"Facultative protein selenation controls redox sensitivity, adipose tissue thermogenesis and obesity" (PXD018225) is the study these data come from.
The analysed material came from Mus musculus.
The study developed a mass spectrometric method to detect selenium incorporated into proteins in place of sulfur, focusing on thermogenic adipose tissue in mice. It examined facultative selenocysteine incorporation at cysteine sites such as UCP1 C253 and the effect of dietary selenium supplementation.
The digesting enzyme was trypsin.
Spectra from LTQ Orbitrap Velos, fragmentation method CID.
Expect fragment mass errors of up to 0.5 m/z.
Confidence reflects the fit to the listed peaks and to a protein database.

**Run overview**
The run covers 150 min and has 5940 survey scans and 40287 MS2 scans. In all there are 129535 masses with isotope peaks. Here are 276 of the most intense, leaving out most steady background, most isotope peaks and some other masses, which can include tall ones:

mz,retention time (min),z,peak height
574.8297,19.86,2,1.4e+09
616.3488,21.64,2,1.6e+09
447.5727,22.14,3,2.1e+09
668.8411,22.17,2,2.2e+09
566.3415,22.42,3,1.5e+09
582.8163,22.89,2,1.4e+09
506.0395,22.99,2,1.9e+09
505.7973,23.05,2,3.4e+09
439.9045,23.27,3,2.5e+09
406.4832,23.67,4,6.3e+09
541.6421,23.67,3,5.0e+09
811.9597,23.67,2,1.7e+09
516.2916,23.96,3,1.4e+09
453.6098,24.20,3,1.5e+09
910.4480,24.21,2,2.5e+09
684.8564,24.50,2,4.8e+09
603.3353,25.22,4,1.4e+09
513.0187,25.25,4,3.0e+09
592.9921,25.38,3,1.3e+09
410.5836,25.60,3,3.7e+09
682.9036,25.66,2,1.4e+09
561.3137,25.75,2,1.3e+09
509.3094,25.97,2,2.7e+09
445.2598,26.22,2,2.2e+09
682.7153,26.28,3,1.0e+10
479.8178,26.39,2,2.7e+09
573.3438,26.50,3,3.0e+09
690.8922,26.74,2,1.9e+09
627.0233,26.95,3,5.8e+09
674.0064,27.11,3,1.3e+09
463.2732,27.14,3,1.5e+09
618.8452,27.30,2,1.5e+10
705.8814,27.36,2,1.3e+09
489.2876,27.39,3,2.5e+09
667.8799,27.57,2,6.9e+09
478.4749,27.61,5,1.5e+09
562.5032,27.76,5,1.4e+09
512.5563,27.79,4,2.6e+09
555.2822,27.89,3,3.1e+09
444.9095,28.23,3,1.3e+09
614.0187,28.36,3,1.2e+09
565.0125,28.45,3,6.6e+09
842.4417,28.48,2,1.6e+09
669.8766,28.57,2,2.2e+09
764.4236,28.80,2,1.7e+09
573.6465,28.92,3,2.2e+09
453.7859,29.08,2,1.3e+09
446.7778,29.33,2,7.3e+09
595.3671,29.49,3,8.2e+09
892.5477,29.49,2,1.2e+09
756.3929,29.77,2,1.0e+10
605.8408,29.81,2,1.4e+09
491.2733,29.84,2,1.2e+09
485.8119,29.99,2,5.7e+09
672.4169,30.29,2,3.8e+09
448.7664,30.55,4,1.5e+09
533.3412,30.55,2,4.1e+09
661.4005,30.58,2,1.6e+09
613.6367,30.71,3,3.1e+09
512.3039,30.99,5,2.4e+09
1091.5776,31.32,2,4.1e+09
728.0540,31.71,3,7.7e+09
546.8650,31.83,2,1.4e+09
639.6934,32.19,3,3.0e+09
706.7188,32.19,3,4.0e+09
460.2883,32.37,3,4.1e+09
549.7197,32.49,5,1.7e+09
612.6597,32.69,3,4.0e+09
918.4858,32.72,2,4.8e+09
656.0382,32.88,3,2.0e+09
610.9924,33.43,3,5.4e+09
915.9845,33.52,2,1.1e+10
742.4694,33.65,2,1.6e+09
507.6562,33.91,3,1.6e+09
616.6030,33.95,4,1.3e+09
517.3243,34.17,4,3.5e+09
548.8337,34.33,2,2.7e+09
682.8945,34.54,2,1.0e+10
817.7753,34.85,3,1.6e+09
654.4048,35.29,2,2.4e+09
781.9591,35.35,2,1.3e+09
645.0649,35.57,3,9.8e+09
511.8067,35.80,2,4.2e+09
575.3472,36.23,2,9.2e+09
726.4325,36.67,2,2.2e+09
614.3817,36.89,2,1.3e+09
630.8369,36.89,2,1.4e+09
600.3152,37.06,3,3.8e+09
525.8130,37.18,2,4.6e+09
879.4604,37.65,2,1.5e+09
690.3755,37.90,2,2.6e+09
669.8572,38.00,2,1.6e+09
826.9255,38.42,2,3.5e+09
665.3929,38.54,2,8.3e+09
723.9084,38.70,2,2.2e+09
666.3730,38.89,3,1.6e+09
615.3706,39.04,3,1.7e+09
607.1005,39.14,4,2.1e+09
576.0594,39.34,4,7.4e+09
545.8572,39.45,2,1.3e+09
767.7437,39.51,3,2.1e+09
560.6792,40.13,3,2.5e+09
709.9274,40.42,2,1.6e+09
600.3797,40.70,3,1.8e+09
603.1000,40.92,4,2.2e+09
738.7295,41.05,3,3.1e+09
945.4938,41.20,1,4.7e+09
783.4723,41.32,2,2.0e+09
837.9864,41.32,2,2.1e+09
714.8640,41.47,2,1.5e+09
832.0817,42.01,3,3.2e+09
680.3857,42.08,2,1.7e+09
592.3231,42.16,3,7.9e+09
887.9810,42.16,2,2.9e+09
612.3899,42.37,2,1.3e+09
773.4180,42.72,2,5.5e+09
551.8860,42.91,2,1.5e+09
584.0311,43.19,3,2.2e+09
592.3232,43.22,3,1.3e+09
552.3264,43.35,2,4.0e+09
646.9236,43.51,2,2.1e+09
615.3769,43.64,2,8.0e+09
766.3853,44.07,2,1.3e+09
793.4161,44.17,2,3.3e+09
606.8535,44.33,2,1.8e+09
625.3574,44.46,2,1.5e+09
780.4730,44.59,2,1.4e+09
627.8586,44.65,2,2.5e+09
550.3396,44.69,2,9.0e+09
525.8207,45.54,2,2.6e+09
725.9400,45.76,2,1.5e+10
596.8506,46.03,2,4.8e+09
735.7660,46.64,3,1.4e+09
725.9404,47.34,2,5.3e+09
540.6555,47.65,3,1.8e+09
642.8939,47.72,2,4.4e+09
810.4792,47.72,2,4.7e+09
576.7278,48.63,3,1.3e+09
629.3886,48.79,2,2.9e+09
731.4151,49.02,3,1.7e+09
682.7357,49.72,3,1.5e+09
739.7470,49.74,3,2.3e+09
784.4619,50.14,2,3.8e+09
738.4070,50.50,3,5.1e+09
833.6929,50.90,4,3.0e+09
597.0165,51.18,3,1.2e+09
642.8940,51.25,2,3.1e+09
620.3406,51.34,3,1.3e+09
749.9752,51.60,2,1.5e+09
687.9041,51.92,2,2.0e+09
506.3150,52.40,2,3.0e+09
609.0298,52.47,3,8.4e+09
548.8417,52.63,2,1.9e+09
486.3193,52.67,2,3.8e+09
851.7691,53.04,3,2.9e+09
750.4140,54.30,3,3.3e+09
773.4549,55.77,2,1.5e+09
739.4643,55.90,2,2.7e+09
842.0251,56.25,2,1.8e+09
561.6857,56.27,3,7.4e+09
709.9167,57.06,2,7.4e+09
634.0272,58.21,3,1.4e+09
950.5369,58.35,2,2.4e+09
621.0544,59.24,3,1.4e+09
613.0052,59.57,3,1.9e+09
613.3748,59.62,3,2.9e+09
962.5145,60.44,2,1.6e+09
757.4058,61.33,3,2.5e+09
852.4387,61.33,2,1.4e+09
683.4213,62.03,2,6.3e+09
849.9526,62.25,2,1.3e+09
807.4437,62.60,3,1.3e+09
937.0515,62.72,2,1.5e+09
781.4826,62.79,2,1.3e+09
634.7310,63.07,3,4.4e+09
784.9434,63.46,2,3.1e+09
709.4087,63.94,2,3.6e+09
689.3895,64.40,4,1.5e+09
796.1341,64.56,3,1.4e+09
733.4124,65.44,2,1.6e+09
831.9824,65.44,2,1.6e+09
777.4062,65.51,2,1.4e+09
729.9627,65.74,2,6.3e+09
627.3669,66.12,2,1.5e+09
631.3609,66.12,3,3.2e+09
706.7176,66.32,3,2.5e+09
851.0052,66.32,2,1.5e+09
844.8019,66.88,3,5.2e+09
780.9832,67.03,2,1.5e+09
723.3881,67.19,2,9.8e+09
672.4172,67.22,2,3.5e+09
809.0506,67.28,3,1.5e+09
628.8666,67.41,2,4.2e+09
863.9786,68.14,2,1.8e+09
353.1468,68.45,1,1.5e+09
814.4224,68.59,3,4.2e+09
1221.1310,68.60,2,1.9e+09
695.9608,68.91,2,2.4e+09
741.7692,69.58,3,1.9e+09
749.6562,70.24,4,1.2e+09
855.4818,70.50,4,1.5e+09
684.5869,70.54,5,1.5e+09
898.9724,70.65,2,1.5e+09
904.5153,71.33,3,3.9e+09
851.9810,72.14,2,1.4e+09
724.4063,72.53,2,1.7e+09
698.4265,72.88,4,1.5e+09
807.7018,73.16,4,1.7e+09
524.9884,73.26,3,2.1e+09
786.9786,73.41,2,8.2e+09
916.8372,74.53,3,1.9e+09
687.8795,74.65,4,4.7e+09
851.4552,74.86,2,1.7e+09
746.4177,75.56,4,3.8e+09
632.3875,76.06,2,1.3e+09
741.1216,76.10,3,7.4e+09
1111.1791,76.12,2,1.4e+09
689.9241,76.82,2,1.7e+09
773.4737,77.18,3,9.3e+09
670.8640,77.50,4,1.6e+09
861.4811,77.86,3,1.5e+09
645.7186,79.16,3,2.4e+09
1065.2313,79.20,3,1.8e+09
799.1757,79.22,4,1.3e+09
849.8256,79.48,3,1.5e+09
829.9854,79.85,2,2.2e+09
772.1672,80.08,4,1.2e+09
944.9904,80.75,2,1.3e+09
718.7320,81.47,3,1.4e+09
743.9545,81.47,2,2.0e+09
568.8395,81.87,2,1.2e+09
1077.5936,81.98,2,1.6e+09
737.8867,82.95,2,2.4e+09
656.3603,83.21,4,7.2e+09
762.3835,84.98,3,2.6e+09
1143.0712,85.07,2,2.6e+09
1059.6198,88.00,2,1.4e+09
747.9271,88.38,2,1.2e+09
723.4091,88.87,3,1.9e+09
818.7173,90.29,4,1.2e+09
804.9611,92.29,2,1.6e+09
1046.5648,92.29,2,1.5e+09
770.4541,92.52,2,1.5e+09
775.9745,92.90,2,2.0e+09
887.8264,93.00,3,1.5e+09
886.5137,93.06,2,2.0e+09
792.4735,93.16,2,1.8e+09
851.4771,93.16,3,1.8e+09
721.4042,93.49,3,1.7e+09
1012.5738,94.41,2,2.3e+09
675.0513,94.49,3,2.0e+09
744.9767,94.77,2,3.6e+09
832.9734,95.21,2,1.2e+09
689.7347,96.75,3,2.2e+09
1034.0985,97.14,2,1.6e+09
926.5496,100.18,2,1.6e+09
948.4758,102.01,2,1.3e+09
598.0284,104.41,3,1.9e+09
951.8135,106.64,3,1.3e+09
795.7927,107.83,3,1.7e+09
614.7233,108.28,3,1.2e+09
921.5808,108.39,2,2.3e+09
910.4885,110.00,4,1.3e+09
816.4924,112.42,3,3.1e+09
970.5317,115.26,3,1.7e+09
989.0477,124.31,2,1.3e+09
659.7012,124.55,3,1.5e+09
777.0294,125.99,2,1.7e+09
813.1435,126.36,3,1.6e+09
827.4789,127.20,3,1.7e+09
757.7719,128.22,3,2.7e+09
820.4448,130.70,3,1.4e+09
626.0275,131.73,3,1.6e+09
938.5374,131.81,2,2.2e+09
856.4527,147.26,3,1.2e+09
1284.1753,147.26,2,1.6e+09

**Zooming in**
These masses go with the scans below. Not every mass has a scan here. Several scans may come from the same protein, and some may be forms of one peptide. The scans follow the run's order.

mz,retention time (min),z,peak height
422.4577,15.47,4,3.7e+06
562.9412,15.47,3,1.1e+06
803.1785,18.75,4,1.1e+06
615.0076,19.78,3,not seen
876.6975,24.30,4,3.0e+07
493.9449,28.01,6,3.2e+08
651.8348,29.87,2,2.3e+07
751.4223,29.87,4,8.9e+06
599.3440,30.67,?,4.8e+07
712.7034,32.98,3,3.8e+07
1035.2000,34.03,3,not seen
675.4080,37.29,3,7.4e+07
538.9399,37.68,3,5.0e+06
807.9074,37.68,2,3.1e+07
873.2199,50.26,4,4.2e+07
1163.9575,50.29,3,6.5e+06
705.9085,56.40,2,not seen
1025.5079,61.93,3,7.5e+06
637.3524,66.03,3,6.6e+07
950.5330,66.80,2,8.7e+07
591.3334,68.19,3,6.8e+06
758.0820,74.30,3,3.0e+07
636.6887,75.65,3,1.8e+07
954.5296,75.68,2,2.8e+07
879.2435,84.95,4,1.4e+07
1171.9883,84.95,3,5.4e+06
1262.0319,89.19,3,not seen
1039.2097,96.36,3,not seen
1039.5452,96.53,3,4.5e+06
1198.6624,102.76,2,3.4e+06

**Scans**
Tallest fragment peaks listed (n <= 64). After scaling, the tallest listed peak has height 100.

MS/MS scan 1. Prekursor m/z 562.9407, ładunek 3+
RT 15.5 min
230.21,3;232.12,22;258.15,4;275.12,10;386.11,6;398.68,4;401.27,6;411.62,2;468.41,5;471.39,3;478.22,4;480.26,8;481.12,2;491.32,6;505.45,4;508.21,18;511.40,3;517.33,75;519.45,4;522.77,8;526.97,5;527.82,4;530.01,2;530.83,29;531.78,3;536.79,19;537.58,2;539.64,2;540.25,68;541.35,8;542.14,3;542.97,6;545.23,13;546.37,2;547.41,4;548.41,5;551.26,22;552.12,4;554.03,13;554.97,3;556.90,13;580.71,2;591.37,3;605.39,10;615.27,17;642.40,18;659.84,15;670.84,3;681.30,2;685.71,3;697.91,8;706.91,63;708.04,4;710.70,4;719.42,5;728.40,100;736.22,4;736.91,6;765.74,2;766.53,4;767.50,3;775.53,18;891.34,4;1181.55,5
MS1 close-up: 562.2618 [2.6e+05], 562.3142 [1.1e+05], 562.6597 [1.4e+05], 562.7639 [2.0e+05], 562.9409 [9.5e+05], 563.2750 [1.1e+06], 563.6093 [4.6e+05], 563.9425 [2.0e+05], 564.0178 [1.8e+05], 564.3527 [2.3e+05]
Fragment ions: y2 +GR (232.12); y4 +MD (478.22); y5 +H (615.27); y7 +YL (891.34); b5^2+ (480.26); b6^2+ +L (536.79); b8^2+ +HM (670.84); b7^2+ or a3 (605.39); y6 or b9^2+ (728.40); prec-18^3+ (556.90)
Interpretation: [TMT6plex]-HHEYYLHMDGR (confident)
From: ATP-binding cassette sub-family D member 3 (Abcd3, P55096)

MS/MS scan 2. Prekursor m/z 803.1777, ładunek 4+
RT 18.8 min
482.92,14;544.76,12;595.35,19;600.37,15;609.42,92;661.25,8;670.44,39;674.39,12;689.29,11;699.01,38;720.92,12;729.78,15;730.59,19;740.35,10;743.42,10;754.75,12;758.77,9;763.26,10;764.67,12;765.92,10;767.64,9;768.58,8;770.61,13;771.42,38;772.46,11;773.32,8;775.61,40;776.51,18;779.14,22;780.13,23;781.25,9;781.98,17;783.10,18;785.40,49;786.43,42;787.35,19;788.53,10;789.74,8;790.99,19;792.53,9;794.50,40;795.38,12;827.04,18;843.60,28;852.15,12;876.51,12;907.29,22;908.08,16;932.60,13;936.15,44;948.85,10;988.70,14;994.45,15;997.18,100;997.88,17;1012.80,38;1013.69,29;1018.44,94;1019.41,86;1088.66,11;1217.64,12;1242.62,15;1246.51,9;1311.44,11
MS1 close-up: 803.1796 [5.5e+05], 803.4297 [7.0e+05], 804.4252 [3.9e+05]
Fragment ions: y10 (1242.62); y11^2+ +P (670.44); y12^2+ +G (699.01); y13^2+ +Q (763.26); y15^2+ +GA (827.04); y16^2+ +V (876.51); y18^2+ +GS (948.85); y19^2+ +P (997.18); b5 (674.39); b8 +K[TMT6plex]GE (1217.64); b8^2+ (609.42); b14^2+ (843.60); b16^2+ +QG (936.15); b23^2+ (1246.51); b24^2+ +E (1311.44); b26^3+ +GK[TMT6plex] (1012.80); b7^2+ or y8^2+ (544.76); y8 or b7 (1088.66)
Interpretation: [TMT6plex]-GESGNK[TMT6plex]GEPGSVGAQGPPGPSGEEGK[TMT6plex]R (confident)
From: Collagen alpha-2(I) chain (Col1a2, Q01149)

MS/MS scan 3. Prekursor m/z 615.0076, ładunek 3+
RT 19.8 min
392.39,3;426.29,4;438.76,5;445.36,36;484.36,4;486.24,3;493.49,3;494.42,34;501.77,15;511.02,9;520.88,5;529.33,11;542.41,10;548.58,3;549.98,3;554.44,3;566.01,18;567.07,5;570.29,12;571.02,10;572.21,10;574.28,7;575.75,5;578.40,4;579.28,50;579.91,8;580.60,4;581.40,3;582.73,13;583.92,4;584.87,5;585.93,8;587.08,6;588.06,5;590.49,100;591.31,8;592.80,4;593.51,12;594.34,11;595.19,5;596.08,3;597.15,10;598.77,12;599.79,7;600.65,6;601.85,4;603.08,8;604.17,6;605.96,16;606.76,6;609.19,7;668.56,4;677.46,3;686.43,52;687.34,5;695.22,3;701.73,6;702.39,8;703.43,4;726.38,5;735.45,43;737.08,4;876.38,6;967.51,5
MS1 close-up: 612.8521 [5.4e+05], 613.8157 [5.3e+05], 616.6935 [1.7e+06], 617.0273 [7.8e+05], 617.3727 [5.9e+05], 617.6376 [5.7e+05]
Fragment ions: y4 (426.29); y5 +Q (554.44); y9 (876.38); y9^2+ (438.76); y12^2+ +PPS (579.28); b6 (686.43); b9 +PPS (967.51); y12-18^2+ (570.29); y13-18^2+ (605.96); b6 M+1 (687.34)
Interpretation: [TMT6plex]-AAAATAPPSPGPAQPGPR (tentative)
From: Sterile alpha motif domain-containing protein 1 (Samd1, D3YXK1), if the peptide is right

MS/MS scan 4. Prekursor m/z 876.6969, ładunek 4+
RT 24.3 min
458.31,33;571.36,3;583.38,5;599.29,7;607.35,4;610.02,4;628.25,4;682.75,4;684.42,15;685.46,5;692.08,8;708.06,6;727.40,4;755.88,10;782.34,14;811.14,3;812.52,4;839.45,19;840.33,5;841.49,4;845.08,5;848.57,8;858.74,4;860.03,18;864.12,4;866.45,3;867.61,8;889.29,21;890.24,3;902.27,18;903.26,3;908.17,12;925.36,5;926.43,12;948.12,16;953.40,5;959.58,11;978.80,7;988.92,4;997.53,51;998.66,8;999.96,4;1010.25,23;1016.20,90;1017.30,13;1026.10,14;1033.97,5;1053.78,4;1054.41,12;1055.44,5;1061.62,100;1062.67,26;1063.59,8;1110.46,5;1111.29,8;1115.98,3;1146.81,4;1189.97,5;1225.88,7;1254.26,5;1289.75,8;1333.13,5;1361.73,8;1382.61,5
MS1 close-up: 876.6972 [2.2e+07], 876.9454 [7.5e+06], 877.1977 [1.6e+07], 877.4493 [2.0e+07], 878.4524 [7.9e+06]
Fragment ions: y4 (458.31); y6 +GL (628.25); y8 +PG (782.34); y9 +G (839.45); y10 +S (926.43); y11 +A (997.53); y12 +G (1054.41); y16 (1382.61); y16^2+ (692.08); y18^2+ +GA (755.88); b5 (599.29); b8 +P[Oxidation]GP (866.45); b17^2+ (948.12); b19^2+ +VG (1026.10); b20^2+ +A (1061.62); b22^2+ +P[Oxidation]G (1146.81); b25^2+ +SAG (1254.26); b26^2+ +A (1289.75); b27^2+ +S (1333.13); b28^2+ +G (1361.73); a6 (684.42); b14^2+ or b8-18 (848.57); y9 M+1 (840.33); y11 M+1 (998.66); y12 M+1 (1055.44)
Interpretation: [TMT6plex]-GPSGAP[Oxidation]GPDGNK[TMT6plex]GEAGAVGAP[Oxidation]GSAGASGPGGLPGER (leaning)
From: Collagen alpha-2(I) chain (Col1a2, Q01149), if the peptide is right

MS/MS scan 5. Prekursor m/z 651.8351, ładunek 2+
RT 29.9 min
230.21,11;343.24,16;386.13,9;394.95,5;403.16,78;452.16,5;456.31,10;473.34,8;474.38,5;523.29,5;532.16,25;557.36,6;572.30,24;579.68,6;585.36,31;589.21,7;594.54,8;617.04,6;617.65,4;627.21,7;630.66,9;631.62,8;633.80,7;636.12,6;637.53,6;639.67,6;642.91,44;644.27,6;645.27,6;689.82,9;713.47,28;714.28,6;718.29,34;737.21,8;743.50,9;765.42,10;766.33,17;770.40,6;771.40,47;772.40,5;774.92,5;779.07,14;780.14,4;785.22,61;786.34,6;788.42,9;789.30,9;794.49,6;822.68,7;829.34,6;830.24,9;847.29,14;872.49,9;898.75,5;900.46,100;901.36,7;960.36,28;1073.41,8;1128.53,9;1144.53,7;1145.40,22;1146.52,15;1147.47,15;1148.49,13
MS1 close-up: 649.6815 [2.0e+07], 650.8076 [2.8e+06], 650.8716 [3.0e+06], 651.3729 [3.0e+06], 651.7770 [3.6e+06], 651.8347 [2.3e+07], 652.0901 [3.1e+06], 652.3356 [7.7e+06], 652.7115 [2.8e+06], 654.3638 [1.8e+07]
Fragment ions: y2 +C[Nethylmaleimide]R (403.16); y3 +E (532.16); y5 +GE (718.29); y6 +E (847.29); y7 +L (960.36); b1 +[TMT6plex]-L (343.24); b2 +L (456.31); b3 +E (585.36); b5 +GE (771.40); b6 +E (900.46); b7 +C[Nethylmaleimide] (1128.53); y2-17 (386.13); y4-17 (644.27); y6-18 (829.34); y6-17 (830.24); a3 (557.36); a6 (872.49); prec-18^2+ (642.91); b5 M+1 (772.40); b6 M+1 (901.36)
Interpretation: [TMT6plex]-LLEGEEC[Nethylmaleimide]R (confident)
From: Keratin, type II cytoskeletal 2 epidermal (KRT2, P35908, Homo sapiens) (or a close relative), a common contaminant

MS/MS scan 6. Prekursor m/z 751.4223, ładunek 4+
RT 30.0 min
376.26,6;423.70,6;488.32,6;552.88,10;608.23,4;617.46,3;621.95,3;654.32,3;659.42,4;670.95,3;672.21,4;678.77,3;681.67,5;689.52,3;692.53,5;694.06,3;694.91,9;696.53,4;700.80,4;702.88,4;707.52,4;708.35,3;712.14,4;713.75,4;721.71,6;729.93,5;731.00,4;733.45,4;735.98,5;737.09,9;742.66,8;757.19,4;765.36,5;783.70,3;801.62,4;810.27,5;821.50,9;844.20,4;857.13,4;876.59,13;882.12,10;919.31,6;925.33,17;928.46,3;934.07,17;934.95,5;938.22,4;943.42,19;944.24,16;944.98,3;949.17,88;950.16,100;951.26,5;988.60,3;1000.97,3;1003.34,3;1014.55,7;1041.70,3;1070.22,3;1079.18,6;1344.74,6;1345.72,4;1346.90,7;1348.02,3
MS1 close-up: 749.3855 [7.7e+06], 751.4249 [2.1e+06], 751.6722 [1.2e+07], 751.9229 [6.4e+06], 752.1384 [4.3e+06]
Fragment ions: y1 +K[TMT6plex] (376.26); y2 +K[TMT6plex] (733.45); y5^2+ +EEL (552.88); y10^2+ (988.60); y15^3+ (882.12); b4 (765.36); b9^2+ (821.50); b11^2+ +QE (950.16); b12^2+ +E (1014.55); b13^2+ +E (1079.18); y7-17 (1344.74); y8-18^2+ (737.09); y7-17 M+1 (1345.72)
Interpretation: [TMT6plex]-ENYEVYK[TMT6plex]QEQEEELK[TMT6plex]K[TMT6plex] (confident)
From: DnaJ homolog subfamily C member 25 (Dnajc25, A2ALW5)

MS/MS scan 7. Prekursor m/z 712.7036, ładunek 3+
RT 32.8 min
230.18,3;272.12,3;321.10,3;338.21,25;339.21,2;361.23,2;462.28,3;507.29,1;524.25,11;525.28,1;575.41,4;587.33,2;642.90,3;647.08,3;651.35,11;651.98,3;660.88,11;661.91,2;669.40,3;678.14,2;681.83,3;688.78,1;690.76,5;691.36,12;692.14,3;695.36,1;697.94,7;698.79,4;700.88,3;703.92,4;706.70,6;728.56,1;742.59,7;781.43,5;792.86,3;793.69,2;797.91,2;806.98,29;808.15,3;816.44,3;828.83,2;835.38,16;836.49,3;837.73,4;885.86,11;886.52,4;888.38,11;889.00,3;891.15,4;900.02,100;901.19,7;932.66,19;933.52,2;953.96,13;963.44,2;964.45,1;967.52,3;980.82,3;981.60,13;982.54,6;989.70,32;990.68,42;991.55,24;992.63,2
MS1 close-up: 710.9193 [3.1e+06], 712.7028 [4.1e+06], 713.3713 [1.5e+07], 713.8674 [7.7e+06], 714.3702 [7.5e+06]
Fragment ions: y2 +YR (338.21); y4 +GE (524.25); y6 +YE (816.44); y8^2+ +QK[TMT6plex] (651.35); y10^2+ +ME (781.43); y12^2+ +TI (888.38); b1 +[TMT6plex]-M (361.23); b2 +T (462.28); b3 +I (575.41); b7^2+ (660.88); b8^2+ +Y (742.59); b9^2+ +E (806.98); b11^2+ +GE (900.02); b12^2+ +Y (981.60); b5 or b10^2+ (835.38); y4 M+1 (525.28)
Interpretation: [TMT6plex]-MTIMEQK[TMT6plex]YEGEYR (confident)
From: ATP-binding cassette sub-family D member 3 (Abcd3, P55096)

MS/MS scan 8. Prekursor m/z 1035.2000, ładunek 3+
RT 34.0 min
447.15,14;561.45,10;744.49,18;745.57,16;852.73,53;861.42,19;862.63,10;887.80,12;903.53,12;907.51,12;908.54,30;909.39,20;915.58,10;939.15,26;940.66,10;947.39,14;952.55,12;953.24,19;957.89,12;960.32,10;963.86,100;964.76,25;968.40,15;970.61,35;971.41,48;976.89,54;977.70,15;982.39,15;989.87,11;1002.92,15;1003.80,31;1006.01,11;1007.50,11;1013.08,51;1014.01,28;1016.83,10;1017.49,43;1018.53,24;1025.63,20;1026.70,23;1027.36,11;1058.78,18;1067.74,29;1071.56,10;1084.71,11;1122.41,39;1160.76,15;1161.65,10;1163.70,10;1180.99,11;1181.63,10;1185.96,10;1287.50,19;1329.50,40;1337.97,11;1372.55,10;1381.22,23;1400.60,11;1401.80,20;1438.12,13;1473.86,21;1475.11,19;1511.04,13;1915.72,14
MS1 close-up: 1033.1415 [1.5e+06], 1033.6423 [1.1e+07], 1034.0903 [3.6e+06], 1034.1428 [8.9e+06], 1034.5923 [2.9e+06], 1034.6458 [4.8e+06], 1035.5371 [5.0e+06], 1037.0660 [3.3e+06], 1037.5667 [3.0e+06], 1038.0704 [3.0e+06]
Fragment ions: y2 +AK[TMT6plex] (447.15); y5 +PAE (744.49); y7 +PE (970.61); y8 +T (1071.56); y11 +AEE (1400.60); y16^2+ (1122.41); y19^2+ +SQD (1287.50); y20^2+ +T (1337.97); y21^2+ +S (1381.22); b6 (861.42); b8 +AA (1003.80); b11^2+ +C[Nethylmaleimide]K[TMT6plex]D (852.73); b14^2+ +AEE (1017.49); b15^2+ +T (1067.74); b17^2+ +PE (1180.99); b15-18^2+ (1058.78); b13^2+ or y7-18 (952.55); b20^2+ or y10 (1329.50)
Interpretation: [TMT6plex]-LSTSQDAAC[Nethylmaleimide]K[TMT6plex]DAEETPEPAEAK[TMT6plex] (confident)
From: Serine/threonine-protein phosphatase 6 regulatory subunit 3 (Ppp6r3, Q922D4)

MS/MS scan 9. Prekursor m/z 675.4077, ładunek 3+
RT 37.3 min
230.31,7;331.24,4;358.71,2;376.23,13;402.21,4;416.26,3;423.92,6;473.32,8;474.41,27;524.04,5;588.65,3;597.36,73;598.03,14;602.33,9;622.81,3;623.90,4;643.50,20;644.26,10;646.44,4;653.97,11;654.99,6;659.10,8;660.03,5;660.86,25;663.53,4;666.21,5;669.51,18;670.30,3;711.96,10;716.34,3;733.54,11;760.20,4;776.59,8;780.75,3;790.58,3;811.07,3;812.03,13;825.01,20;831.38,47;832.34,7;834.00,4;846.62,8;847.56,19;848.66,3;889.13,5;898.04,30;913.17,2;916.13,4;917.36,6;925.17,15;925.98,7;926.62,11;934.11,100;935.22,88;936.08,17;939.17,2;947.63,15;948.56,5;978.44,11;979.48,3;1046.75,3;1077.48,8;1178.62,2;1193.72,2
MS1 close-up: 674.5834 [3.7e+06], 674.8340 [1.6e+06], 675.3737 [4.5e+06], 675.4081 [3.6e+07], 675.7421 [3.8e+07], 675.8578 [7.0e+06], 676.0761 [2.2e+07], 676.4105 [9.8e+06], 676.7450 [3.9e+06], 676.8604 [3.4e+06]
Fragment ions: y1 +K[TMT6plex] (376.23); y2 +K[TMT6plex] (733.54); y3 +L (846.62); y3^2+ (423.92); y4 +T (947.63); y4^2+ (474.41); y5 +V (1046.75); y6 +F (1193.72); y6^2+ (597.36); y8^2+ +ND (711.96); y9^2+ +E (776.59); y10^2+ +A (812.03); y11^2+ +A (847.56); b1 +[TMT6plex]-T (331.24); b2 +A (402.21); b3 +A (473.32); b4 +E (602.33); b5 +N (716.34); b6 +D (831.38); b6^2+ (416.26); b7 +F (978.44); b8 +V (1077.48); b9 +T (1178.62); b11^2+ +LK[TMT6plex] (825.01); prec-18^3+ (669.51); b6 M+1 (832.34); y4 M+1 (948.56); b7 M+1 (979.48)
Interpretation: [TMT6plex]-TAAENDFVTLK[TMT6plex]K[TMT6plex] (confident)
From: Keratin, type II cytoskeletal 2 epidermal (KRT2, P35908, Homo sapiens) (or a close relative), a common contaminant

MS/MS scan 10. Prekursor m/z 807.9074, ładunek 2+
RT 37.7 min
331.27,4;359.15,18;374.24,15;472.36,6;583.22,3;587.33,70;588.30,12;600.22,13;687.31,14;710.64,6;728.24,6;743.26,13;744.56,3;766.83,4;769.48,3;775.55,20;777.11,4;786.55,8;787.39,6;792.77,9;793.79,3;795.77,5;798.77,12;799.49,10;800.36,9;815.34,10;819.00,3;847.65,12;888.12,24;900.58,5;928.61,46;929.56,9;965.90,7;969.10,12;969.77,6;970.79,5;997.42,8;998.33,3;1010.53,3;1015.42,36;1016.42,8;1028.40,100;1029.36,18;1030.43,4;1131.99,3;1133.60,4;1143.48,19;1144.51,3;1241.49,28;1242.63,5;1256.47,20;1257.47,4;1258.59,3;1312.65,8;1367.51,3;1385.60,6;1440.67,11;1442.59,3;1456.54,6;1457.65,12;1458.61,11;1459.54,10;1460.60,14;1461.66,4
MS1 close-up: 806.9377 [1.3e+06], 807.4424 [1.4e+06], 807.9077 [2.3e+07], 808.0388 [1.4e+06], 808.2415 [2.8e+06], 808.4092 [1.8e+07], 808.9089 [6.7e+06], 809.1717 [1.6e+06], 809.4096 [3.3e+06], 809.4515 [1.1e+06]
Fragment ions: y3 +AQR (374.24); y5 +PE (600.22); y6 +S (687.31); y7 +L (800.36); y8 +C[Nethylmaleimide] (1028.40); y9 +D (1143.48); y10 +I (1256.47); b1 +[TMT6plex]-E (359.15); b2 +I (472.36); b3 +D (587.33); b4 +C[Nethylmaleimide] (815.34); b5 +L (928.61); b6 +S (1015.42); b8 +PE (1241.49); b9 +A (1312.65); b10 +Q (1440.67); y5-17 (583.22); y8-18 (1010.53); b6-18 (997.42); a1 (331.27); prec-18^2+ (798.77); b3 M+1 (588.30); b5 M+1 (929.56); b6-18 M+1 (998.33); b6 M+1 (1016.42); y8 M+1 (1029.36); y9 M+1 (1144.51); b8 M+1 (1242.63); y10 M+1 (1257.47)
Interpretation: [TMT6plex]-EIDC[Nethylmaleimide]LSPEAQR (confident)
From: Leucine-rich repeat flightless-interacting protein 1 (Lrrfip1, Q3UZ39)

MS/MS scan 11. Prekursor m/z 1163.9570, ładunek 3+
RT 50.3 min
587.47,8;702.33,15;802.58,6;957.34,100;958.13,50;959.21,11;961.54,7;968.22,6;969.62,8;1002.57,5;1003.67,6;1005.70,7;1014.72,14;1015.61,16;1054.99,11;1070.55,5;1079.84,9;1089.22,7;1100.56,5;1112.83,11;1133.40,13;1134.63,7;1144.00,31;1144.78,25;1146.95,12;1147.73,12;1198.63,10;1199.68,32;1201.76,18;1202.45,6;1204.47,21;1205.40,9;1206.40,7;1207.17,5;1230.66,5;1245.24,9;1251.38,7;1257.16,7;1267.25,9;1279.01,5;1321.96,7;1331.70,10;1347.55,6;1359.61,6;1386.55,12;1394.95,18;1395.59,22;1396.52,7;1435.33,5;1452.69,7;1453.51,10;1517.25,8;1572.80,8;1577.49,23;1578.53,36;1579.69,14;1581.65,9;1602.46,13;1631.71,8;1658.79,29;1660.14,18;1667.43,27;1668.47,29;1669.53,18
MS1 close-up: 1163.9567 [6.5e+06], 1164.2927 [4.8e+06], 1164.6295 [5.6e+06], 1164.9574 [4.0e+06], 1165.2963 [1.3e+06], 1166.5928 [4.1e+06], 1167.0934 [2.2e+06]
Fragment ions: y7 (802.58); y9 +SL (1002.57); y11 +PV (1198.63); y13^2+ +K[TMT6plex]K[TMT6plex] (957.34); y14^2+ +D (1014.72); y16^2+ +EE (1144.00); y20^2+ (1394.95); y22^2+ +ED (1517.25); y23^2+ +E (1581.65); b3 +[TMT6plex]-VEE (587.47); b4 +D (702.33); b8 (1204.47); b11 +EED (1577.49); b12^2+ +K[TMT6plex] (968.22); b13^2+ +K[TMT6plex] (1146.95); b23^2+ (1658.79); b8 M+1 (1205.40)
Interpretation: [TMT6plex]-VEEDEEEDEEDK[TMT6plex]K[TMT6plex]PVSLSTQVVLR (confident)
From: SNF-related serine/threonine-protein kinase (Snrk, Q8VDU5)

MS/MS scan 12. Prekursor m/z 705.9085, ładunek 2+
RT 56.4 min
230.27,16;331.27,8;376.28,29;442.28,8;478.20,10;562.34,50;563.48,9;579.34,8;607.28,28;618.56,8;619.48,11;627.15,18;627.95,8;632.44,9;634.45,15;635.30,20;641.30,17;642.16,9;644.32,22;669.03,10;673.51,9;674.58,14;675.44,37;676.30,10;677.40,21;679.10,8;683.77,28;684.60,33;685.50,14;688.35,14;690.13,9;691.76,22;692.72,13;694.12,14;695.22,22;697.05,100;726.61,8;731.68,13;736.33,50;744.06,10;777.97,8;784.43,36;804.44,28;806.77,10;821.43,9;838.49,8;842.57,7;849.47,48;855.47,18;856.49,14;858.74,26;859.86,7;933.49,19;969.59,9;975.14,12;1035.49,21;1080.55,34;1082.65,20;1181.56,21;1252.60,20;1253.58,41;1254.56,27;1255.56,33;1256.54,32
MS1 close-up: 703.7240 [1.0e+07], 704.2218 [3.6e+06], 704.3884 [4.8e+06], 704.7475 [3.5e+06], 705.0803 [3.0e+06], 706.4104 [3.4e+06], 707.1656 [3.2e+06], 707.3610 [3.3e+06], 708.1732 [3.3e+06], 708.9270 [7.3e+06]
Fragment ions: y1 +K[TMT6plex] (376.28); y2 +W (562.34); y3 +I (675.44); y4 +E (804.44); y5 +E (933.49); y6 +F (1080.55); b1 +[TMT6plex]-T (331.27); b2 +F (478.20); b3 +E (607.28); b4 +E (736.33); b5 +I (849.47); b6 +W (1035.49); a3 (579.34); a5 (821.43); prec-18^2+ (697.05); y2 M+1 (563.48); y3 M+1 (676.30)
Interpretation: [TMT6plex]-TFEEIWK[TMT6plex] (confident)
From: SH3 domain and tetratricopeptide repeats 1 (Sh3tc1, G3X9F6)

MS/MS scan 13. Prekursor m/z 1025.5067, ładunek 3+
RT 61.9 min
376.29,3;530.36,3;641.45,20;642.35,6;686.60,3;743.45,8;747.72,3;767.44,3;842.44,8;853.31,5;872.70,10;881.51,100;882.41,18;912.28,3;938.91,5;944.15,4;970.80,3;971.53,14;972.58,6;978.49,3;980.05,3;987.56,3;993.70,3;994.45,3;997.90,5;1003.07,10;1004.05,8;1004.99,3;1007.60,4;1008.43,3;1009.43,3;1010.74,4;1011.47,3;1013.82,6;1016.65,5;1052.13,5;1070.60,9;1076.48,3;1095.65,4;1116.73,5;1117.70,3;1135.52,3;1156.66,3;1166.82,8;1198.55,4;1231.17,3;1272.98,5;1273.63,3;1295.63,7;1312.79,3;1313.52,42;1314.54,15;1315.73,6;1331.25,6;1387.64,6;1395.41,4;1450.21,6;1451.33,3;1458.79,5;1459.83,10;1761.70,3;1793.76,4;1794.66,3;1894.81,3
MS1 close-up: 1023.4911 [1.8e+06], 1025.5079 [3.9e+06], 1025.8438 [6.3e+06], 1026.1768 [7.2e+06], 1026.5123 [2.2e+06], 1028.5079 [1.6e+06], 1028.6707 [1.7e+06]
Fragment ions: y1 +K[TMT6plex] (376.29); y3 +PG (530.36); y4 +R (686.60); y7 +MFM (1095.65); y9^2+ +GE (641.45); y14 (1761.70); y14^2+ (881.51); y15^2+ +D (938.91); y16^2+ +Q (1003.07); y19^2+ +VEV (1166.82); y20^2+ +E (1231.17); y22^2+ +AE (1331.25); y23^2+ +L (1387.64); b5 (743.45); b6 +V (842.44); b7 +E (971.53); b8 +V (1070.60); b9 +Q (1198.55); b15 (1793.76); b21^2+ (1272.98); y14-18^2+ (872.70); b10 or b22-17^2+ (1313.52); b7 M+1 (972.58); b15 M+1 (1794.66)
Interpretation: [TMT6plex]-ALAEEVEVQDGPNDD[Dehydrated]GEMFMRPGK[TMT6plex] (tentative); or [TMT6plex]-ALAEEVEVQDGPND[Dehydrated]DGEMFMRPGK[TMT6plex] (tentative)
Localization is not certain.
From: Cytochrome c1, heme protein, mitochondrial (Cyc1, Q9D0M3)

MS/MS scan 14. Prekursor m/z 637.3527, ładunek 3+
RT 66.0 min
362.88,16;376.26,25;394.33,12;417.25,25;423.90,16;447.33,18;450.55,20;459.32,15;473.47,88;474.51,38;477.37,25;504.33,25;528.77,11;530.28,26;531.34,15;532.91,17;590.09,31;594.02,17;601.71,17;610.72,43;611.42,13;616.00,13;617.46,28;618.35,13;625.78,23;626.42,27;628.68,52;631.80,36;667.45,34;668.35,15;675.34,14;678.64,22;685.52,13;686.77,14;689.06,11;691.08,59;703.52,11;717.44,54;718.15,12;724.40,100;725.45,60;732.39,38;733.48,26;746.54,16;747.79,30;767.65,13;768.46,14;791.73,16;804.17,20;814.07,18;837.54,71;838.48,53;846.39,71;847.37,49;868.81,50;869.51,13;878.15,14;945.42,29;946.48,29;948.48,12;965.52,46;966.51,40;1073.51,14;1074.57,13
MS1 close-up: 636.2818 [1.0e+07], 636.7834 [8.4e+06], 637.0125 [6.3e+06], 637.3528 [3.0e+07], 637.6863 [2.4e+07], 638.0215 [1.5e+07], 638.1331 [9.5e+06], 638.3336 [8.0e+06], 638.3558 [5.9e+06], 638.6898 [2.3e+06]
Fragment ions: y3 +LER (417.25); y4 +I (530.28); y5 +H (667.45); y6 +G (724.40); y6^2+ (362.88); y7 +L (837.54); y8 +Q (965.52); y9^2+ +V (532.91); y10^2+ +N (590.09); b2 +[TMT6plex]-E[Dehydrated]Y (504.33); b3 +L (617.46); b4 +D (732.39); b5 +N (846.39); b6 +V (945.42); b7 +Q (1073.51); b8^2+ +L (594.02); b10^2+ +GH (691.08); b11^2+ +I (747.79); b12^2+ +L (804.17); b13^2+ +E (868.81); y8-17 (948.48); b3 M+1 (618.35); y5 M+1 (668.35); y6 M+1 (725.45); b5 M+1 (847.37)
Interpretation: [TMT6plex]-E[Dehydrated]YLDNVQLGHILER (fairly confident)
From: ATP-binding cassette sub-family D member 3 (Abcd3, P55096)

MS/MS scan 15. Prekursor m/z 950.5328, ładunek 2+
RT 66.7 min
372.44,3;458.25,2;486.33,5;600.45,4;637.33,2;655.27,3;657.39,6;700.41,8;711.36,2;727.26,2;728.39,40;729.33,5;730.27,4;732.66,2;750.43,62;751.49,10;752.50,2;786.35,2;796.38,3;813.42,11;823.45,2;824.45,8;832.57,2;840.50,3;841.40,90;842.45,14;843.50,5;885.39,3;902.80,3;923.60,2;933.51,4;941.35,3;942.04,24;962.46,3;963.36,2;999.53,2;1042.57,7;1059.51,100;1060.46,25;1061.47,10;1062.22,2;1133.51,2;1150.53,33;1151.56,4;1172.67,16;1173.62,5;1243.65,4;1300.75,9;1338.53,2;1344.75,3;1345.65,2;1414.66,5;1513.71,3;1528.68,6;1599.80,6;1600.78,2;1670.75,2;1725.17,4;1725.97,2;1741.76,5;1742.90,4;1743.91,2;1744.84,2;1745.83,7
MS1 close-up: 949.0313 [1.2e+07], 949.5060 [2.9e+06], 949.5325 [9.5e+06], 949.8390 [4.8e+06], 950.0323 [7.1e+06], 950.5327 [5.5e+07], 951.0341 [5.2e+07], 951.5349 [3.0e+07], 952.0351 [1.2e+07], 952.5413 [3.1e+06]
Fragment ions: y5 (637.33); y6 +L (750.43); y8 +PD (962.46); y9 +P (1059.51); y10 +L (1172.67); y11 +A (1243.65); y12 +G (1300.75); y13 +N (1414.66); y14 +N (1528.68); y15 +A (1599.80); b3 +[TMT6plex]-AAN (486.33); b5 +NG (657.39); b6 +A (728.39); b7 +L (841.40); b10 +PPD (1150.53); b13 +LSY (1513.71); y9-17 (1042.57); b6-17 (711.36); b7-18 (823.45); b7-17 (824.45); b10-17 (1133.51); a3 (458.25); a6 (700.41); a7 (813.42); b6 M+1 (729.33); y6 M+1 (751.49); b7 M+1 (842.45); y8 M+1 (963.36); y9 M+1 (1060.46); b10 M+1 (1151.56); y10 M+1 (1173.62); y15 M+1 (1600.78)
Interpretation: [TMT6plex]-AANNGALPPDLSYIVR (confident)
From: Cytochrome c1, heme protein, mitochondrial (Cyc1, Q9D0M3)

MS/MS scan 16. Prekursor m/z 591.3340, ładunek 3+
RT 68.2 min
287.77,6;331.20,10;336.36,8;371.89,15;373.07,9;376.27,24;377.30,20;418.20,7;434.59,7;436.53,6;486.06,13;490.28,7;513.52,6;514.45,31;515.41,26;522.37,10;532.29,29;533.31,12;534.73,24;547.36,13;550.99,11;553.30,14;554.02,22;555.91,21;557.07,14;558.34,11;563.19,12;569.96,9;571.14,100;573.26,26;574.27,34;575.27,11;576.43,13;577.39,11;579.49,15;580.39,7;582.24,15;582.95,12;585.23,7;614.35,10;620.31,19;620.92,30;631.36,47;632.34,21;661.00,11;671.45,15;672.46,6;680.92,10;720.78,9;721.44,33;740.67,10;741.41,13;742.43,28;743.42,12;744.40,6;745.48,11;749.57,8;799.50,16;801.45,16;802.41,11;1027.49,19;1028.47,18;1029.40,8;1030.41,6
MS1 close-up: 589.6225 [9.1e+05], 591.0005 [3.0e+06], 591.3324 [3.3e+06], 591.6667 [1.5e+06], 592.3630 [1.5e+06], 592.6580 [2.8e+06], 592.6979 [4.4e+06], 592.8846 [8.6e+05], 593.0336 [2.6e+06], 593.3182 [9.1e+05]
Fragment ions: y3 +GVR (331.20); y4 +S (418.20); y5 +N (532.29); y6 +V (631.36); y8 +GI (801.45); y10^2+ +AC[Nethylmaleimide] (550.99); b4 (558.34); b5 +L (671.45); b5^2+ (336.36); b6 +A (742.43); b7^2+ +C[Nethylmaleimide] (486.06); b8 +G (1027.49); b8^2+ (514.45); b9^2+ +I (571.14); b10^2+ +V (620.31); b13^2+ +NSG (749.57); y6-17 (614.35); prec-18^3+ (585.23); y5 M+1 (533.31); y6 M+1 (632.34); b5 M+1 (672.46); b6 M+1 (743.42); y8 M+1 (802.41)
Interpretation: [TMT6plex]-SGALLAC[Nethylmaleimide]GIVNSGVR at M+1 (confident)
From: 26S proteasome non-ATPase regulatory subunit 2 (Psmd2, Q8VDM4)

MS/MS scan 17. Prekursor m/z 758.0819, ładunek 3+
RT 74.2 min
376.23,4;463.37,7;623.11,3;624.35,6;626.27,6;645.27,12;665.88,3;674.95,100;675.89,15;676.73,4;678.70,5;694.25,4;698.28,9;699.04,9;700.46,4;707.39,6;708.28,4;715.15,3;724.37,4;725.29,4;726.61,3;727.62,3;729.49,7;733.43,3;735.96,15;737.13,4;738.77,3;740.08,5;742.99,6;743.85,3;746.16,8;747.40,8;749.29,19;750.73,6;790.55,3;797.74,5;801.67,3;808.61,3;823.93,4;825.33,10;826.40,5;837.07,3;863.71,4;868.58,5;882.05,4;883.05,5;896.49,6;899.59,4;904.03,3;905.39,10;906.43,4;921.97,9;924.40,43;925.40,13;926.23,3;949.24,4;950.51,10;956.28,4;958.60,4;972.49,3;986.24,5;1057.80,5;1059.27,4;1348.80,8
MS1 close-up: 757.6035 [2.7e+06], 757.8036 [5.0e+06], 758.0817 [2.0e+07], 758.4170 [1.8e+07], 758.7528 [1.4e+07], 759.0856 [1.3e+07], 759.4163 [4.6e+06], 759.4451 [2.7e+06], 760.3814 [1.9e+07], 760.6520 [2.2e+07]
Fragment ions: y1 +K[TMT6plex] (376.23); y2 +S (463.37); y11 (1348.80); y11^2+ (674.95); y12^2+ +V (724.37); y14^2+ +QA (823.93); y16^2+ +PV (921.97); y17^2+ +G (950.51); y18^2+ +A (986.24); b6 (626.27); b8 +QA (825.33); b9 +V (924.40); b18^2+ (905.39); b15-18^2+ (746.16); b8 M+1 (826.40); b9 M+1 (925.40)
Interpretation: [Acetyl]-MQAGPVQAVPPPPPVATESK[TMT6plex] (confident)
From: Splicing factor 3A subunit 1 (Sf3a1, Q8K4Z5)

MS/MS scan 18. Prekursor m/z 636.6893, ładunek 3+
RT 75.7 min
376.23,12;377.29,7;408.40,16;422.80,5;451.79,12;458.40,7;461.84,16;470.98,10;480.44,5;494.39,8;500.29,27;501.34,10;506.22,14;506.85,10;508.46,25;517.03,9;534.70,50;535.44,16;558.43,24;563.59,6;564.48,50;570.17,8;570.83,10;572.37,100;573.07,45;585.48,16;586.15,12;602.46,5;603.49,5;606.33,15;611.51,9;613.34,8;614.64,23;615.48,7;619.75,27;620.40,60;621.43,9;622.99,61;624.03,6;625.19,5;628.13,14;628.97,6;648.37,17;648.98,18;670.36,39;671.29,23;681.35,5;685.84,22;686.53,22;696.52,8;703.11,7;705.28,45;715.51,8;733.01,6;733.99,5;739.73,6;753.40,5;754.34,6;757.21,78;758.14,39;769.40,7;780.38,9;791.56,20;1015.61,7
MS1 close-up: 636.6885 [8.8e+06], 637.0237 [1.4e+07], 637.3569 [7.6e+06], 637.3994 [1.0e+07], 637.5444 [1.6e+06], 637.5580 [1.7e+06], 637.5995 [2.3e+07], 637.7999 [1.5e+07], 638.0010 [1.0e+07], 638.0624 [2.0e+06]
Fragment ions: y4 (500.29); y5 +I (613.34); y6 +G (670.36); y7 +V (769.40); y10^2+ +VAQ (534.70); b4 (754.34); b7^2+ +SVA (506.22); b8^2+ +Q (570.17); b9^2+ +V (619.75); b10^2+ +G (648.37); b11^2+ +I (705.28); b12^2+ +P (753.40); y4 M+1 (501.34)
Interpretation: [TMT6plex]-TPYYSVAQVGIPDLR (fairly confident)
From: Vacuolar fusion protein MON1 homolog A (Mon1a, Q6PDG8)

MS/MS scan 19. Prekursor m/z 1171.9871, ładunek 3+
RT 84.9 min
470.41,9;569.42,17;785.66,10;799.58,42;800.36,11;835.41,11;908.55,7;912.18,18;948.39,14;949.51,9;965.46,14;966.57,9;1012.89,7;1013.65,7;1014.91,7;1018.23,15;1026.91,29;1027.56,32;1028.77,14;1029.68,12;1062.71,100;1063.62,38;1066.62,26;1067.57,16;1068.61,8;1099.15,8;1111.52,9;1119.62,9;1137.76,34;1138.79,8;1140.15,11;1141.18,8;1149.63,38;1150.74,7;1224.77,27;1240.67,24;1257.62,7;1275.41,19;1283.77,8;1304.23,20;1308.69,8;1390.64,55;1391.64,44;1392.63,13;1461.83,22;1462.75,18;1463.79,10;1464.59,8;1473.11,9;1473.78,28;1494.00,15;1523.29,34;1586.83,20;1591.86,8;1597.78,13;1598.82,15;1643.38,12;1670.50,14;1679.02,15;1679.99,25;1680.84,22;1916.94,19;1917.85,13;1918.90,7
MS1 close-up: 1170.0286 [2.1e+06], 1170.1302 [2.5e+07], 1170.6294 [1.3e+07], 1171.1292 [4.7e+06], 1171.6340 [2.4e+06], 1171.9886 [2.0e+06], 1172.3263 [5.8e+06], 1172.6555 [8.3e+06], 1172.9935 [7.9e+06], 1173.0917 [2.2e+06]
Fragment ions: y4 (470.41); y5 +V (569.42); y8 +PIE (908.55); y9 +G (965.46); y10 +T (1066.62); y13 +PQV (1390.64); y14 +A (1461.83); y18 (1916.94); y19^2+ +K[TMT6plex] (1137.76); y21^2+ +YE (1283.77); y25^2+ (1494.00); y28^2+ +GGA (1586.83); b7 (835.41); b9 +IY (1111.52); b10 +E (1240.67); b11 +K[TMT6plex] (1597.78); b11^2+ (799.58); b13^2+ +PQ (912.18); b15^2+ +TE (1026.91); b16^2+ +A (1062.71); b19^2+ +PQV (1224.77); b20^2+ +T (1275.41); b24^2+ (1473.78); b25^2+ +V (1523.29); b28^2+ +PVV (1670.50); b15-18^2+ (1018.23); b8 or y23^3+ (948.39); y9 M+1 (966.57); y10 M+1 (1067.57); y13 M+1 (1391.64); y14 M+1 (1462.75); b11 M+1 (1598.82); y18 M+1 (1917.85)
Interpretation: [TMT6plex]-IGGAGSYIYEK[TMT6plex]PQTEAPQVTGPIEVPVVR (confident)
From: Cysteine-rich protein 2 (Crip2, Q9DCT8)

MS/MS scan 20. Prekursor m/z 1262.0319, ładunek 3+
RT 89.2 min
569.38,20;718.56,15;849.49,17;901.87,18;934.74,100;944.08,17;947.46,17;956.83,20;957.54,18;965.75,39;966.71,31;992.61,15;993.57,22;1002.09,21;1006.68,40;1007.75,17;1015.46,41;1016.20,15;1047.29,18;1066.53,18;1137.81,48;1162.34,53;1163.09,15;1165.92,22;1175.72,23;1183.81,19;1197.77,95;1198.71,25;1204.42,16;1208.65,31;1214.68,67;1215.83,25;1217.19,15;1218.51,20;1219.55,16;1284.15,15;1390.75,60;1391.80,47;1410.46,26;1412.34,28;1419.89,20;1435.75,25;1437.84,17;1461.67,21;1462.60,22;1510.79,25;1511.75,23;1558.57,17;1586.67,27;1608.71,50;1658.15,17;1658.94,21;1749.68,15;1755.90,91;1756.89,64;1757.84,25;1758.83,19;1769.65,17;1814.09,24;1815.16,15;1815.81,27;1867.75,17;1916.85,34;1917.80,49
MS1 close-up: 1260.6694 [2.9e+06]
Relative to scan 19, this peptide measures about 270.13 Da heavier. The peaks in common include that scan's y9, y10, y13, y14, y18, y19^2+, y21^2+ and y28^2+. Shifted by that mass, divided by the ion's charge: that scan's b10 to 1510.79 (b13 here), b11^2+ to 934.74 (b14^2+ here), b13^2+ to 1047.29 (b16^2+ here), b15^2+ to 1162.34 (b18^2+ here), b16^2+ to 1197.77 (b19^2+ here).
Fragment ions: y5 (569.38); y9 (965.75); y10 +T (1066.53); y11 +V (1165.92); y13 +PQ (1390.75); y14 +A (1461.67); y18 (1916.85); y19^2+ +K[TMT6plex] (1137.81); y21^2+ +YE (1284.15); y28^2+ (1586.67); y31^2+ +VNI (1749.68); b11 (1218.51); b13 +YE (1510.79); b14^2+ +K[TMT6plex] (934.74); b16^2+ +PQ (1047.29); b18^2+ +TE (1162.34); b19^2+ +A (1197.77); b23^2+ (1410.46); b27^2+ (1608.71); b28^2+ +V (1658.15); b30^2+ +PV (1755.90); y9-18 (947.46); y9 M+1 (966.71); b11 M+1 (1219.55); y13 M+1 (1391.80); y14 M+1 (1462.60); b13 M+1 (1511.75); y18 M+1 (1917.80)
Interpretation: [TMT6plex]-GVNIGGAGSYIYEK[TMT6plex]PQTEAPQVTGPIEVPVVR (fairly confident)
From: Cysteine-rich protein 2 (Crip2, Q9DCT8)

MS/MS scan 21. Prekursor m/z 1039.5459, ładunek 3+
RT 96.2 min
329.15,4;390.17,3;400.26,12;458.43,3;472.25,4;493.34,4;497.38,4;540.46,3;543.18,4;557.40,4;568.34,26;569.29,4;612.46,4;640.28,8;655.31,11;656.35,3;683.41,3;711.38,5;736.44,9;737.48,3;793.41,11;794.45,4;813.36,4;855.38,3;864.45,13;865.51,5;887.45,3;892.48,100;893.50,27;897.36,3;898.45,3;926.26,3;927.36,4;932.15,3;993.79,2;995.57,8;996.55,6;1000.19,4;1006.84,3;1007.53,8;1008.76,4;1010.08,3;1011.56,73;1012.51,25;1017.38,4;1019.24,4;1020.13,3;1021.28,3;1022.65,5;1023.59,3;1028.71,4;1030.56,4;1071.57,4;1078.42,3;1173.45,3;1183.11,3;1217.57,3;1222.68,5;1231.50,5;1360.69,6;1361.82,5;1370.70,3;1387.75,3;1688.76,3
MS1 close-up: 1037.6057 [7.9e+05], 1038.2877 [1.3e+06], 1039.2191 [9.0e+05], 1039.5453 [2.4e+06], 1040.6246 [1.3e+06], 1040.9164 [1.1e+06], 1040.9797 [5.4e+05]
Fragment ions: y6 (655.31); y8 +TV (855.38); y13 (1360.69); b2 +[TMT6plex]-ID (458.43); b3 +V (557.40); b7 (1011.56); b10 +EDD (1370.70); b21^2+ (1231.50); y7-18 (736.44); y6 M+1 (656.35); y7-18 M+1 (737.48); b7 M+1 (1012.51); y13 M+1 (1361.82)
Interpretation: [TMT6plex]-IDVPQ[Deamidated]DLEDDLTATPLSHATVPQSPAR (tentative); or [TMT6plex]-IDVPQDLEDDLTATPLSHATVPQSPAR at M+1 (doubtful)
Deamidation and a 13C precursor both add about 1 Da.
From: SNF-related serine/threonine-protein kinase (Snrk, Q8VDU5), if the peptide is right

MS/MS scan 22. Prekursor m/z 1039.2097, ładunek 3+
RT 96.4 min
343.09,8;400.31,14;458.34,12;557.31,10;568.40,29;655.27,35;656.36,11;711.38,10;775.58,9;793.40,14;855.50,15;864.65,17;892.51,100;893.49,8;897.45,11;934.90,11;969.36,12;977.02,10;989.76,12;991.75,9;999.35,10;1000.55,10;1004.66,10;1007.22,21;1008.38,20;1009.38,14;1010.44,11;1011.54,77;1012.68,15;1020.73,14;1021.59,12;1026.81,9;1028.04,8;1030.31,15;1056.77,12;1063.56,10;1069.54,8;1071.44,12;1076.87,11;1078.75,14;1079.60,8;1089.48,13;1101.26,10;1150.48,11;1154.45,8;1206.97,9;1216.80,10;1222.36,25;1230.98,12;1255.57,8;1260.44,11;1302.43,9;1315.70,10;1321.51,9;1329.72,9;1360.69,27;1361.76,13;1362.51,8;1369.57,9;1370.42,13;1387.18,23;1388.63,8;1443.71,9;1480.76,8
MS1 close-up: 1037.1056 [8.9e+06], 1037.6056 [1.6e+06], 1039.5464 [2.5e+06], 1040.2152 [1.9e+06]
Fragment ions: y6 (655.27); y8 +TV (855.50); y10 +HA (1063.56); y11 +S (1150.48); y13 +PL (1360.69); y25^2+ (1329.72); b2 +[TMT6plex]-ID (458.34); b3 +V (557.31); b6 +PQD (897.45); b10 (1369.57); y26^2+ or b24^2+ (1387.18); y6 M+1 (656.36); y13 M+1 (1361.76)
Interpretation: [TMT6plex]-IDVPQDLEDDLTATPLSHATVPQSPAR (fairly confident)
From: SNF-related serine/threonine-protein kinase (Snrk, Q8VDU5)

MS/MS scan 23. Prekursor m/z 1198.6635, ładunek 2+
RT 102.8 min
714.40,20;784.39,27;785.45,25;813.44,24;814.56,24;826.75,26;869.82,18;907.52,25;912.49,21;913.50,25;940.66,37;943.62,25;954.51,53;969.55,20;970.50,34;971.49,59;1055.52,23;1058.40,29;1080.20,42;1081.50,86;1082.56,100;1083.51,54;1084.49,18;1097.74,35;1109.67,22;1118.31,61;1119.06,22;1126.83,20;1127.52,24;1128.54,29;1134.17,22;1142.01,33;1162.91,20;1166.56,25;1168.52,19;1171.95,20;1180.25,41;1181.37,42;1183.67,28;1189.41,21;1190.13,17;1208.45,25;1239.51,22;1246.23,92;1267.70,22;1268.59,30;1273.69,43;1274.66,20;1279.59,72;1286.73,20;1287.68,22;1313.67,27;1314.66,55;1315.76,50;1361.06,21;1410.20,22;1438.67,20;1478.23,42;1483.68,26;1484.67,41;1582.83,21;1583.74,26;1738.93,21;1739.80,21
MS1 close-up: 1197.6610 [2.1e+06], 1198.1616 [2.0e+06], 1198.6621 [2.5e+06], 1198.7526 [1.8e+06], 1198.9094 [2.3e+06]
Fragment ions: y10 (1081.50); y11 +W (1267.70); b5 (714.40); b6 +V (813.44); b7 +V (912.49); b9 +TN (1127.52); b10 +W (1313.67); b9-18 (1109.67)
Interpretation: [TMT6plex]-GEQLGVVTNWPPSLEAALQR at M+2 (tentative); or [TMT6plex]-GEQLGVVTNWPPSLEAALQ[Deamidated]R at M+1 (doubtful); or [TMT6plex]-GEQLGVVTN[Deamidated]WPPSLEAALQR at M+1 (doubtful)
Deamidation and a 13C precursor both add about 1 Da.
From: Disco interacting protein 2 homolog C (Dip2c, E9PWR4), if the peptide is right

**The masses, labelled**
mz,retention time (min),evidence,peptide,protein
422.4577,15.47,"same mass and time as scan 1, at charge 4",[TMT6plex]-HHEYYLHMDGR,Abcd3
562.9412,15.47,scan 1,[TMT6plex]-HHEYYLHMDGR,Abcd3
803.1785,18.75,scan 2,[TMT6plex]-GESGNK[TMT6plex]GEPGSVGAQGPPGPSGEEGK[TMT6plex]R,Col1a2
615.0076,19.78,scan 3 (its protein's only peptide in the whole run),[TMT6plex]-AAAATAPPSPGPAQPGPR (uncertain),"Samd1, if the peptide is right (rests on one peptide)"
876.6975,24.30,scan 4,[TMT6plex]-GPSGAP[Oxidation]GPDGNK[TMT6plex]GEAGAVGAP[Oxidation]GSAGASGPGGLPGER (uncertain),"Col1a2, if the peptide is right"
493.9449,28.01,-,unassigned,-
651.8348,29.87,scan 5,[TMT6plex]-LLEGEEC[Nethylmaleimide]R,"KRT2 of Homo sapiens (or a close relative), a contaminant"
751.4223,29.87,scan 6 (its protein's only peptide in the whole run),[TMT6plex]-ENYEVYK[TMT6plex]QEQEEELK[TMT6plex]K[TMT6plex],Dnajc25 (rests on one peptide)
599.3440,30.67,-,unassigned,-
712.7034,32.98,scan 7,[TMT6plex]-MTIMEQK[TMT6plex]YEGEYR,Abcd3
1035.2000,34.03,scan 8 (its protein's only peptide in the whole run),[TMT6plex]-LSTSQDAAC[Nethylmaleimide]K[TMT6plex]DAEETPEPAEAK[TMT6plex],Ppp6r3 (rests on one peptide)
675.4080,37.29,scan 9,[TMT6plex]-TAAENDFVTLK[TMT6plex]K[TMT6plex],"KRT2 of Homo sapiens (or a close relative), a contaminant"
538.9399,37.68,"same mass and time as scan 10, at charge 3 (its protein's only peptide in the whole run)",[TMT6plex]-EIDC[Nethylmaleimide]LSPEAQR,Lrrfip1 (rests on one peptide)
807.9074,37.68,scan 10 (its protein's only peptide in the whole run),[TMT6plex]-EIDC[Nethylmaleimide]LSPEAQR,Lrrfip1 (rests on one peptide)
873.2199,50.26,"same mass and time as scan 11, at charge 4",[TMT6plex]-VEEDEEEDEEDK[TMT6plex]K[TMT6plex]PVSLSTQVVLR,Snrk
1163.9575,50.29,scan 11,[TMT6plex]-VEEDEEEDEEDK[TMT6plex]K[TMT6plex]PVSLSTQVVLR,Snrk
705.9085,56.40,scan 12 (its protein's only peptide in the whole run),[TMT6plex]-TFEEIWK[TMT6plex],Sh3tc1 (rests on one peptide)
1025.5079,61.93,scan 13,[TMT6plex]-ALAEEVEVQDGPNDD[Dehydrated]GEMFMRPGK[TMT6plex] (site uncertain),Cyc1
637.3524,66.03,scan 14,[TMT6plex]-E[Dehydrated]YLDNVQLGHILER,Abcd3
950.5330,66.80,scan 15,[TMT6plex]-AANNGALPPDLSYIVR,Cyc1
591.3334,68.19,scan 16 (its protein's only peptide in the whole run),[TMT6plex]-SGALLAC[Nethylmaleimide]GIVNSGVR at M+1,Psmd2 (rests on one peptide)
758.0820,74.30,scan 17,[Acetyl]-MQAGPVQAVPPPPPVATESK[TMT6plex],Sf3a1
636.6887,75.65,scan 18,[TMT6plex]-TPYYSVAQVGIPDLR,Mon1a
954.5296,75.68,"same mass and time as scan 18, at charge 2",[TMT6plex]-TPYYSVAQVGIPDLR,Mon1a
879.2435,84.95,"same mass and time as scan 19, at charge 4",[TMT6plex]-IGGAGSYIYEK[TMT6plex]PQTEAPQVTGPIEVPVVR,Crip2
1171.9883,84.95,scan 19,[TMT6plex]-IGGAGSYIYEK[TMT6plex]PQTEAPQVTGPIEVPVVR,Crip2
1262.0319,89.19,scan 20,[TMT6plex]-GVNIGGAGSYIYEK[TMT6plex]PQTEAPQVTGPIEVPVVR,Crip2
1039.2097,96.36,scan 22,[TMT6plex]-IDVPQDLEDDLTATPLSHATVPQSPAR,Snrk
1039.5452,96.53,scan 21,[TMT6plex]-IDVPQ[Deamidated]DLEDDLTATPLSHATVPQSPAR (uncertain),"Snrk, if the peptide is right"
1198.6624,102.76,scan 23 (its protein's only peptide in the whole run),[TMT6plex]-GEQLGVVTNWPPSLEAALQR at M+2 (uncertain),"Dip2c, if the peptide is right (rests on one peptide)"

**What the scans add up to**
- Scans 1, 7 and 14: 3 peptides of ATP-binding cassette sub-family D member 3 (Abcd3, P55096). These scans cover residues 254-266, 544-557 and 632-642 of its 659 residues.
- Scans 5 and 9: 2 peptides of Keratin, type II cytoskeletal 2 epidermal (KRT2, P35908, Homo sapiens), a common contaminant. These scans cover residues 276-287 and 483-490 of its 639 residues. 1 of the peptides could also come from a close relative.
- Scans 11 and 22: 2 peptides of SNF-related serine/threonine-protein kinase (Snrk, Q8VDU5). These scans cover residues 367-393 and 445-468 of its 748 residues. Scan 21 may belong here too.
- Scans 13 and 15: 2 peptides of Cytochrome c1, heme protein, mitochondrial (Cyc1, Q9D0M3). These scans cover residues 147-170 and 187-202 of its 325 residues.
- Scans 19 and 20: 2 peptides of Cysteine-rich protein 2 (Crip2, Q9DCT8). These scans cover residues 66-97 of its 208 residues.